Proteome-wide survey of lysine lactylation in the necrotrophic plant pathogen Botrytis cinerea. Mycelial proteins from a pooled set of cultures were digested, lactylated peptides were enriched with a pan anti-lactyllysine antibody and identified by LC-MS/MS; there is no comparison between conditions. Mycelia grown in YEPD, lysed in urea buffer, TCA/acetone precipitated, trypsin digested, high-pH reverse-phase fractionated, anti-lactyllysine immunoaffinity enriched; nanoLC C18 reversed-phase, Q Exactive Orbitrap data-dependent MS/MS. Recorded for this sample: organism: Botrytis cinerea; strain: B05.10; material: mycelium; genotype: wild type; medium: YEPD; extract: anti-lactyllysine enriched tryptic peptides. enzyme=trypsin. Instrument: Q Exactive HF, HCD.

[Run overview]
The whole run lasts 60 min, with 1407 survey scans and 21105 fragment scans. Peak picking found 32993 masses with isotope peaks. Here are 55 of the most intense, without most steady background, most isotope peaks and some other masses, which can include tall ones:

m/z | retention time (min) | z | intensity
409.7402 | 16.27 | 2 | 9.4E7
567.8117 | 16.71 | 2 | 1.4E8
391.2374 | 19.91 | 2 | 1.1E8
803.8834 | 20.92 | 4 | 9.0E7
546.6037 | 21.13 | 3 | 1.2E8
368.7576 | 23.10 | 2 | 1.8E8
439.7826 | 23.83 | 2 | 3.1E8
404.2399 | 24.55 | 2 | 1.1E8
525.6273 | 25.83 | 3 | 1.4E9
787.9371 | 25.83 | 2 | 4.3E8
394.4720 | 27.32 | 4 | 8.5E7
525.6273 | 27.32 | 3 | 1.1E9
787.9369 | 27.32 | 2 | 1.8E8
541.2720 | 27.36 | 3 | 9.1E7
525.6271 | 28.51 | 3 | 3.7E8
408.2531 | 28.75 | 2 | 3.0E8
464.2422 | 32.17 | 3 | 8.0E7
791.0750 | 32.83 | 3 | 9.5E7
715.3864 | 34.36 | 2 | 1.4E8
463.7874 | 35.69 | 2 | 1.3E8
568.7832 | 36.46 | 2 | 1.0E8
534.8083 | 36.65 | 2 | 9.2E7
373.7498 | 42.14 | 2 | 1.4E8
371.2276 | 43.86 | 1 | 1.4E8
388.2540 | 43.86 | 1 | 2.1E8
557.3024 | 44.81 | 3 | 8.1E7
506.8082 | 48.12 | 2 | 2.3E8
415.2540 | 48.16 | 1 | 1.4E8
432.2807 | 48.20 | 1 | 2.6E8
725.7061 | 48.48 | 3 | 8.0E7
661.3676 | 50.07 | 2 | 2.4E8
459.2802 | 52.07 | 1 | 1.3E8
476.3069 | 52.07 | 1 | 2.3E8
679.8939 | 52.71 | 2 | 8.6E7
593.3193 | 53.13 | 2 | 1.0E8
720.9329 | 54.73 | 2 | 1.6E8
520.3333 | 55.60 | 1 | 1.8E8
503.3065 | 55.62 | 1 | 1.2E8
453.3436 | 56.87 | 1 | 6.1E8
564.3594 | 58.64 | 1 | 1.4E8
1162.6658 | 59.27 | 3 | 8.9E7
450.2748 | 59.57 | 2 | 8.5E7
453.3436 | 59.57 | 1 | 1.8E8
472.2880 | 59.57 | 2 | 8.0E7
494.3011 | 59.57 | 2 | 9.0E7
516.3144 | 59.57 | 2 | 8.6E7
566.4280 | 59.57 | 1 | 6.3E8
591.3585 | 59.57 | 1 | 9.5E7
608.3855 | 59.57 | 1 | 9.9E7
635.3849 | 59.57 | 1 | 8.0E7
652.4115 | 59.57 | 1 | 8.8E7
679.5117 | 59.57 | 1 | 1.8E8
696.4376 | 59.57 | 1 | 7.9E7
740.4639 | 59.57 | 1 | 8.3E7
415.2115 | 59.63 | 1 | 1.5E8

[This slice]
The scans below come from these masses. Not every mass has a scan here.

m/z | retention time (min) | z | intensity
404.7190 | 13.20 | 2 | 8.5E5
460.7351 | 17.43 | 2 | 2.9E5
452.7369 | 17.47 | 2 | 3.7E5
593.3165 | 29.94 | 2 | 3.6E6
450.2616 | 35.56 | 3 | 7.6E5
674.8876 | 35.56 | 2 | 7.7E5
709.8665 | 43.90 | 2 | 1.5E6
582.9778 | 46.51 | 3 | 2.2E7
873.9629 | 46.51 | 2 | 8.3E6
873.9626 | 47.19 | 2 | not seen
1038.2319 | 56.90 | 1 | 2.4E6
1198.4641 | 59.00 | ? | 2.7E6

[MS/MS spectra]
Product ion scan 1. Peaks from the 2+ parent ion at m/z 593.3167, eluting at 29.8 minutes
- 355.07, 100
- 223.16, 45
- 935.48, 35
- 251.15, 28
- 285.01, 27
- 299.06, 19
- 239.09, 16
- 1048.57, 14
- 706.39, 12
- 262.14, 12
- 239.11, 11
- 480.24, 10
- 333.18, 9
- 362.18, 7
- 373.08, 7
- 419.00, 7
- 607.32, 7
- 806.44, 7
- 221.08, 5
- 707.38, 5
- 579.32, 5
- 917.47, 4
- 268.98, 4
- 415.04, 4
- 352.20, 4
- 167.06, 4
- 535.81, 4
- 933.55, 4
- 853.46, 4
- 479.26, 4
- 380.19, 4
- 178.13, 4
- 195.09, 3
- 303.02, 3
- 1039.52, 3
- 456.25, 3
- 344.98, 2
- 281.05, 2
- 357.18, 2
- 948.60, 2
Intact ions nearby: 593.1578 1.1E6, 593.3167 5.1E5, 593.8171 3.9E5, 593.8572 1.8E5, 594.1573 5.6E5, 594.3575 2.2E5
Annotation: 262.14 = y2 +DK | 333.18 = y3 +A | 480.24 = y4 +F | 579.32 = y5 +V | 707.38 = y6 +Q | 806.44 = y7 +V | 935.48 = y8 +E | 1048.57 = y9 +I | 251.15 = b2 +HI | 380.19 = b3 +E | 479.26 = b4 +V | 607.32 = b5 +Q | 706.39 = b6 +V | 853.46 = b7 +F | 1039.52 = b9 +AD | 917.47 = y8-H2O | 362.18 = b3-H2O | 223.16 = a2 | 352.20 = a3 | 357.18 = int. EVQ | 456.25 = int. EVQV
Peptide matches:
1. HIEVQVFADK: almost certain, 99%

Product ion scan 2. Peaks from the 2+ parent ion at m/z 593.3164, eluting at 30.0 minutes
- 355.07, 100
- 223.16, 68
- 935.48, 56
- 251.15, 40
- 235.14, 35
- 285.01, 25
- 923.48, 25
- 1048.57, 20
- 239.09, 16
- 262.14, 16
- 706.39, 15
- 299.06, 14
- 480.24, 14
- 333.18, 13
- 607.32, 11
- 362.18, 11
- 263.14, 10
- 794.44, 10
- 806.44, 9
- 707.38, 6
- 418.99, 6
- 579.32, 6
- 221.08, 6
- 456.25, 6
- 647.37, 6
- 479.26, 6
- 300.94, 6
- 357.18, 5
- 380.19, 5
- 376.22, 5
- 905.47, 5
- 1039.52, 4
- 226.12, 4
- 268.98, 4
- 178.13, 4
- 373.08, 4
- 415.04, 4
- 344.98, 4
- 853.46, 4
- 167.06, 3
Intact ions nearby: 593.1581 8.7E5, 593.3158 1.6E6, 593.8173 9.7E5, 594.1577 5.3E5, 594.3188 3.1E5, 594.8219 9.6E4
The same precursor as scan 1 and at about the same time. The peaks in common include that scan's b9, y2, y3, y4, y5, y7, y8 and y9.
Annotation: 262.14 = y2 +DK | 333.18 = y3 +A | 480.24 = y4 +F | 579.32 = y5 +V | 806.44 = y7 +VQ | 935.48 = y8 +E | 1048.57 = y9 +I | 251.15 = b2 +HI | 380.19 = b3 +E | 479.26 = b4 +V | 607.32 = b5 +Q | 706.39 = b6 +V | 853.46 = b7 +F | 1039.52 = b9 +AD | 362.18 = b3-H2O | 223.16 = a2 | 357.18 = int. EVQ | 456.25 = int. EVQV
Peptide matches:
1. HIEVQVFADK: almost certain, 99%

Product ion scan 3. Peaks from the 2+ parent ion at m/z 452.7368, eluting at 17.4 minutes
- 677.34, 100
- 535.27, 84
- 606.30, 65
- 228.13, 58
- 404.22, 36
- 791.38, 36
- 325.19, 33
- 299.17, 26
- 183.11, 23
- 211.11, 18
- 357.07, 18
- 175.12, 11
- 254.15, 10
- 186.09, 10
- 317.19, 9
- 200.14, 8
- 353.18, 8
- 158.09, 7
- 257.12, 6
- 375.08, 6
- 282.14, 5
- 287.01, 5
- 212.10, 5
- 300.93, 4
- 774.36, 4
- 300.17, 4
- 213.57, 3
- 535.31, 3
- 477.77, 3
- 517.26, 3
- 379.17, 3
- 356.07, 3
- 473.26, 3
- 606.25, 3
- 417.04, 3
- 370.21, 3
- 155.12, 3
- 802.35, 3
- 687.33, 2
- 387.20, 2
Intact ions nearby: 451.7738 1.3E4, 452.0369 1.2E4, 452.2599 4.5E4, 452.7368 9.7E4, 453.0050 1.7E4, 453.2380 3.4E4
Annotation: 175.12 = y1 +R | 317.19 = y3 +AA | 404.22 = y4 +S | 535.27 = y5 +M | 606.30 = y6 +A | 677.34 = y7 +A | 791.38 = y8 +N | 228.13 = b2 +LN | 299.17 = b3 +A | 370.21 = b4 +A | 158.09 = y1-NH3 | 300.17 = y3-NH3 | 387.20 = y4-NH3 | 517.26 = y5-H2O | 774.36 = y8-NH3 | 211.11 = b2-NH3 | 282.14 = b3-NH3 | 353.18 = b4-NH3 | 200.14 = a2 | 186.09 = int. NA | 257.12 = int. NAA
Peptide matches:
1. LNAAMSAAR: almost certain, 99%

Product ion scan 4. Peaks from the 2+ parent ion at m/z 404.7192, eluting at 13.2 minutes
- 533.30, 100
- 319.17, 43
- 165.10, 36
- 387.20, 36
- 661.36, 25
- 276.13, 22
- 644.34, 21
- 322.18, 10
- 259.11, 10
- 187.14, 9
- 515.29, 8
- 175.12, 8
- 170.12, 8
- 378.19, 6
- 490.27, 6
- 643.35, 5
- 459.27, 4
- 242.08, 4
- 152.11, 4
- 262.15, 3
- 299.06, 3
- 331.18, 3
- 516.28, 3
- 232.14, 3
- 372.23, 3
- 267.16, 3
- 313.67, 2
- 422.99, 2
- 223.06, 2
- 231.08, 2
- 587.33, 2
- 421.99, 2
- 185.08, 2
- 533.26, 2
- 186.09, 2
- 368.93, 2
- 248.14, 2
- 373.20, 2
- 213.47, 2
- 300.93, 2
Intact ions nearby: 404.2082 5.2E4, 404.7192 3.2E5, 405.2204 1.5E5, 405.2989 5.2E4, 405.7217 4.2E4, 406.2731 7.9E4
Annotation: 175.12 = y1 +R | 262.15 = y2 +S | 319.17 = y3 +G | 533.30 = y4 +K[hydroxyisobutyryl] | 267.16 = y4++ | 661.36 = y6 +GA | 331.18 = y6++ | 276.13 = b3 +FGA | 490.27 = b4 +K[hydroxyisobutyryl] | 515.29 = y4-H2O | 516.28 = y4-NH3 | 643.35 = y6-H2O | 644.34 = y6-NH3 | 322.18 = y6-H2O++ | 248.14 = a3
Peptide matches:
1. FGAK[hydroxyisobutyryl]GSR: highly likely, 90%

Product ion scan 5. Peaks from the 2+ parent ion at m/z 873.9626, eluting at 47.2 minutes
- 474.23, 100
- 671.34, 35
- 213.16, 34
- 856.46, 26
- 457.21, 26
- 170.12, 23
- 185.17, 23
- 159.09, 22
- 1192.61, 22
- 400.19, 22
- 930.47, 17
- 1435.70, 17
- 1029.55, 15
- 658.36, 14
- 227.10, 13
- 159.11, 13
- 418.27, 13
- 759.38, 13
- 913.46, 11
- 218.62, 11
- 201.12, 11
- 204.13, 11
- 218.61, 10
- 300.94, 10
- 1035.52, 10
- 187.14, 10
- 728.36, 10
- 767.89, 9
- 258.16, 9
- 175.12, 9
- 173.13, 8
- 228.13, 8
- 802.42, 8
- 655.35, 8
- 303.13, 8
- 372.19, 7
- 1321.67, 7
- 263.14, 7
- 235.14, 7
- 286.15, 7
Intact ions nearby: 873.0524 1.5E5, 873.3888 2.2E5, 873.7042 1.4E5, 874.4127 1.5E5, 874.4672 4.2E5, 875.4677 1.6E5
Annotation: 204.13 = y2 +GK | 655.35 = y6 | 802.42 = y7 +F | 930.47 = y8 +Q | 1029.55 = y9 +V | 1192.61 = y10 +Y | 1435.70 = y13 +DGA | 767.89 = y14++ +V | 213.16 = b2 +VL | 913.46 = y8-NH3 | 759.38 = y14-NH3++ | 185.17 = a2
Peptide matches:
1. VLVDGAYVQFLSNHGK: almost certain, 99%

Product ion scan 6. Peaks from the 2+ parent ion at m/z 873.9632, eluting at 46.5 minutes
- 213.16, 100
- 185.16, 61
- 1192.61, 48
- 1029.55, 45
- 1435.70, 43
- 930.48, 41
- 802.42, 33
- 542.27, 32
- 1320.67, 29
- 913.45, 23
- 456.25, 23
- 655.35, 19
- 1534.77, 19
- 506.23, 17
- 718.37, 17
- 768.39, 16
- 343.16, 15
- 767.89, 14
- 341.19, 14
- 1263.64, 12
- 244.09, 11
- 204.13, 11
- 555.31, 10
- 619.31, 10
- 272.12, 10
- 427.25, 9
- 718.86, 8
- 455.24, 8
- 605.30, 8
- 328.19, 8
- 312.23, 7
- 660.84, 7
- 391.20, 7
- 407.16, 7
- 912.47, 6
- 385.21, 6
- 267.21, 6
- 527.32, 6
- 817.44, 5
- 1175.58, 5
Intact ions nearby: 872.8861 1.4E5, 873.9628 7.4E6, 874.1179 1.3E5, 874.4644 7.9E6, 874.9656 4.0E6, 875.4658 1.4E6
Same precursor as scan 5. Shared peaks include that scan's y2, y6, y7, y8, y9, y10, y13 and y14++.
Annotation: 204.13 = y2 +GK | 341.19 = y3 +H | 455.24 = y4 +N | 542.27 = y5 +S | 655.35 = y6 +L | 802.42 = y7 +F | 930.48 = y8 +Q | 1029.55 = y9 +V | 1192.61 = y10 +Y | 1263.64 = y11 +A | 1320.67 = y12 +G | 660.84 = y12++ | 1435.70 = y13 +D | 1534.77 = y14 +V | 767.89 = y14++ | 213.16 = b2 +VL | 312.23 = b3 +V | 427.25 = b4 +D | 555.31 = b6 +GA | 718.37 = b7 +Y | 817.44 = b8 +V | 912.47 = y8-H2O | 913.45 = y8-NH3 | 1175.58 = y10-NH3 | 185.16 = a2 | 527.32 = a6 | 244.09 = int. DGA | 272.12 = int. VDG | 328.19 = int. LVD | 343.16 = int. VDGA | 385.21 = int. LVDG | 391.20 = int. YVQ | 407.16 = int. DGAY | 768.39 = y14++ iso1
Peptide matches:
1. VLVDGAYVQFLSNHGK: almost certain, 99%

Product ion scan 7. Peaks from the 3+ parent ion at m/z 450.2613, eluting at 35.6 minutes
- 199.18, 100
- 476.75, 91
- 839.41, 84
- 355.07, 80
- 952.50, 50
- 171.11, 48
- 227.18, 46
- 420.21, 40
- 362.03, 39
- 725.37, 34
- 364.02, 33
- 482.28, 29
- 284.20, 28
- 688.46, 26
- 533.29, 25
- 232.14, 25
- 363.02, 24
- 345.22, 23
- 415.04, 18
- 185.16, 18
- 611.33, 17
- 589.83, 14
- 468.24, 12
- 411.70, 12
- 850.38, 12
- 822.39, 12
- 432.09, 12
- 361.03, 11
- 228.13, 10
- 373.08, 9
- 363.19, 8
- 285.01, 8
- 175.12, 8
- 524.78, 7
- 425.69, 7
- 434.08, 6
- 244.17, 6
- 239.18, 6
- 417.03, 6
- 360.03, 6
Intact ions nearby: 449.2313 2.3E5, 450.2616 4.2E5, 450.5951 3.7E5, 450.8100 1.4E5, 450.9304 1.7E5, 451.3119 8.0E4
Annotation: 175.12 = y1 +R | 232.14 = y2 +G | 345.22 = y3 +L | 482.28 = y4 +H | 611.33 = y5 +E | 725.37 = y6 +N | 363.19 = y6++ | 839.41 = y7 +N | 420.21 = y7++ | 952.50 = y8 +I | 476.75 = y8++ | 533.29 = y9++ +I | 589.83 = y10++ +L | 171.11 = b2 +GI | 284.20 = b3 +L | 822.39 = y7-NH3 | 411.70 = y7-NH3++ | 468.24 = y8-NH3++ | 524.78 = y9-NH3++ | 199.18 = int. IL-CO | 227.18 = int. IL | 228.13 = int. IN
Peptide matches:
1. GILIINNEHLGR: almost certain, 99%

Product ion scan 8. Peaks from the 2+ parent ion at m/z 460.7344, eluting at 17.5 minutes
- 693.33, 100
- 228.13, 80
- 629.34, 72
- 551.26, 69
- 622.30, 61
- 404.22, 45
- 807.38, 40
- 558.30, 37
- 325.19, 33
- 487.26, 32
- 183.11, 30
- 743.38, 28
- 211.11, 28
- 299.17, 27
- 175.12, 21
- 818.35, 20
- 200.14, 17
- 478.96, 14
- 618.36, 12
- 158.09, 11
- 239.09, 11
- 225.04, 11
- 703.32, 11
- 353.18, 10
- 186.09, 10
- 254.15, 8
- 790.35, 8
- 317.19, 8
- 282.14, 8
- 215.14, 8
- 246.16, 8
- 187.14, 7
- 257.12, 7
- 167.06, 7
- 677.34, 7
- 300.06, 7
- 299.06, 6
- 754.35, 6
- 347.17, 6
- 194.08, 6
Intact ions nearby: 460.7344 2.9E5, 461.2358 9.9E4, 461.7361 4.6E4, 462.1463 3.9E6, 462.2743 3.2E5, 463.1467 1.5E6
Relative to scan 3, the neutral mass is about 16.00 Da heavier. Recurring here: scan 3's b2, b3, y1, y3 and y4. Shifted by that mass: scan 3's y5 to 551.26, y6 to 622.30, y7 to 693.33, y8 to 807.38.
Annotation: 175.12 = y1 +R | 246.16 = y2 +A | 317.19 = y3 +A | 404.22 = y4 +S | 551.26 = y5 +M[Oxidation] | 622.30 = y6 +A | 693.33 = y7 +A | 347.17 = y7++ | 807.38 = y8 +N | 228.13 = b2 +LN | 299.17 = b3 +A | 158.09 = y1-NH3 | 487.26 = y5-CH4SO | 558.30 = y6-CH4SO | 629.34 = y7-CH4SO | 743.38 = y8-CH4SO | 790.35 = y8-NH3 | 211.11 = b2-NH3 | 282.14 = b3-NH3 | 353.18 = b4-NH3 | 200.14 = a2 | 186.09 = int. NA | 257.12 = int. NAA
Peptide matches:
1. LNAAM[Oxidation]SAAR: almost certain, 99%

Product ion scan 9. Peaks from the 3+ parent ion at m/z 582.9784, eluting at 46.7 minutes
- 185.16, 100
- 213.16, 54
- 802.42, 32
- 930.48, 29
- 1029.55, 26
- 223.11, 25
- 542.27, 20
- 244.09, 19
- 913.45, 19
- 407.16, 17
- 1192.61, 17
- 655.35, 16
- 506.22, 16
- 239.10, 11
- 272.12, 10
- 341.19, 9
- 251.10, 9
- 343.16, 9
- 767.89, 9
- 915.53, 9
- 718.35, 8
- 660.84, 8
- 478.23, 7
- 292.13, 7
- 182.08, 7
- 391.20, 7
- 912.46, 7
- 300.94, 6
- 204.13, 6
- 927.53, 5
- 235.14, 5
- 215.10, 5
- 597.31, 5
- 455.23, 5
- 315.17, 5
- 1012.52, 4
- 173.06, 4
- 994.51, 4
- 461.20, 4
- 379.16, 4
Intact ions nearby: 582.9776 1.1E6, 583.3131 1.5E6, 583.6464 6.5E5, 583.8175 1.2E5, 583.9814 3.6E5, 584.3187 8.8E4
The same neutral mass as scan 6, in a different charge state and at about the same time. Recurring here: that scan's y5, y6, y7, y8, y9, y10, y12++ and y14++.
Annotation: 204.13 = y2 +GK | 341.19 = y3 +H | 455.23 = y4 +N | 542.27 = y5 +S | 655.35 = y6 +L | 802.42 = y7 +F | 930.48 = y8 +Q | 1029.55 = y9 +V | 1192.61 = y10 +Y | 660.84 = y12++ +GA | 718.35 = y13++ +D | 767.89 = y14++ +V | 213.16 = b2 +VL | 912.46 = y8-H2O | 913.45 = y8-NH3 | 1012.52 = y9-NH3 | 185.16 = a2 | 173.06 = int. DG | 215.10 = int. VD | 244.09 = int. DGA | 272.12 = int. VDG | 292.13 = int. GAY | 315.17 = int. LSN | 343.16 = int. VDGA | 391.20 = int. YVQ | 407.16 = int. DGAY
Peptide matches:
1. VLVDGAYVQFLSNHGK: almost certain, 99%

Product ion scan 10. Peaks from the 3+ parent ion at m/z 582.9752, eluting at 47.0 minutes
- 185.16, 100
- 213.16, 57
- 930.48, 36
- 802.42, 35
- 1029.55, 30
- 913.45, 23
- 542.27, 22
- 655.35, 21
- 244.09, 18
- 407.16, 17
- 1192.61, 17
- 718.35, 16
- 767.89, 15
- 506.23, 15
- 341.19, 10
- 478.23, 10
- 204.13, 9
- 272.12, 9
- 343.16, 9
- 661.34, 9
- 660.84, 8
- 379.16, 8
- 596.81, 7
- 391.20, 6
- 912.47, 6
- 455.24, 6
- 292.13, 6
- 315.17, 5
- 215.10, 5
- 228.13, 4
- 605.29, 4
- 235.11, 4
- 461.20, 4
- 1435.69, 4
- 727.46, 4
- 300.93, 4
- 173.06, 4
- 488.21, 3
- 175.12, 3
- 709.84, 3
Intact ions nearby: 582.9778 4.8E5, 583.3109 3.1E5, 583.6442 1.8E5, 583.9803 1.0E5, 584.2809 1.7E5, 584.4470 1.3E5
The same neutral mass as scan 5, at another charge and at about the same time. The peaks in common include that scan's y2, y6, y7, y8, y9, y10, y13 and y14++.
Annotation: 204.13 = y2 +GK | 341.19 = y3 +H | 455.24 = y4 +N | 542.27 = y5 +S | 655.35 = y6 +L | 802.42 = y7 +F | 930.48 = y8 +Q | 1029.55 = y9 +V | 1192.61 = y10 +Y | 596.81 = y10++ | 660.84 = y12++ +GA | 1435.69 = y13 +D | 718.35 = y13++ | 767.89 = y14++ +V | 213.16 = b2 +VL | 912.47 = y8-H2O | 913.45 = y8-NH3 | 709.84 = y13-NH3++ | 185.16 = a2 | 173.06 = int. DG | 215.10 = int. VD | 228.13 = int. VQ | 235.11 = int. AY | 244.09 = int. DGA | 272.12 = int. VDG | 292.13 = int. GAY | 315.17 = int. LSN | 343.16 = int. VDGA | 391.20 = int. YVQ | 407.16 = int. DGAY | 661.34 = y12++ iso1
Peptide matches:
1. VLVDGAYVQFLSNHGK: almost certain, 99%

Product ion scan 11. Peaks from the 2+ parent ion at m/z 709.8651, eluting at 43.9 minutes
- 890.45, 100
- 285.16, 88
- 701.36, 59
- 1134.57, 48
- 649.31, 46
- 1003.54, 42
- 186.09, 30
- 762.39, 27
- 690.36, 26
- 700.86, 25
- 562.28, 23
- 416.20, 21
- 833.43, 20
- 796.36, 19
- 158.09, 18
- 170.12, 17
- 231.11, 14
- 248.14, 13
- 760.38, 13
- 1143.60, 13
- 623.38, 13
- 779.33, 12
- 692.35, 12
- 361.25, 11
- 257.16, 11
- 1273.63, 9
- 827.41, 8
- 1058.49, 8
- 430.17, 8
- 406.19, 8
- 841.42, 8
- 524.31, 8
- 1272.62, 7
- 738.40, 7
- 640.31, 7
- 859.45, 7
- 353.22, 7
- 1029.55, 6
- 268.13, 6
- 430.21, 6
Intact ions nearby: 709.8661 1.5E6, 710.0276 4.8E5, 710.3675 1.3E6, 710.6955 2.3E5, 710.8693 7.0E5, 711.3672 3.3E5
Annotation: 406.19 = y3 +C[Carbamidomethyl]AR | 562.28 = y5 +GV | 649.31 = y6 +S | 762.39 = y7 +I | 833.43 = y8 +A | 890.45 = y9 +G | 1003.54 = y10 +L | 1134.57 = y11 +M | 186.09 = b2 +NA | 285.16 = b3 +V | 416.20 = b4 +M | 268.13 = b3-NH3 | 640.31 = b7-NH3 | 158.09 = a2 | 257.16 = a3 | 700.86 = precursor-H2O++ | 701.36 = precursor-NH3++ | 231.11 = int. VM
Peptide matches:
1. NAVMLGAISGVC[Carbamidomethyl]AR: almost certain, 99%

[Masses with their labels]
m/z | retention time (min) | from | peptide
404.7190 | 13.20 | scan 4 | FGAK[hydroxyisobutyryl]GSR
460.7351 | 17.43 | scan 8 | LNAAM[Oxidation]SAAR
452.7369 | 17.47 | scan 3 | LNAAMSAAR
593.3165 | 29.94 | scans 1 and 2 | HIEVQVFADK
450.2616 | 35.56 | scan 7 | GILIINNEHLGR
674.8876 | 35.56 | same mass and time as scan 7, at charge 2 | GILIINNEHLGR
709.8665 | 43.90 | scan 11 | NAVMLGAISGVC[Carbamidomethyl]AR
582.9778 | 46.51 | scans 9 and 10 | VLVDGAYVQFLSNHGK
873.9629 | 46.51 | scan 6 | VLVDGAYVQFLSNHGK
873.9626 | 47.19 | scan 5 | VLVDGAYVQFLSNHGK
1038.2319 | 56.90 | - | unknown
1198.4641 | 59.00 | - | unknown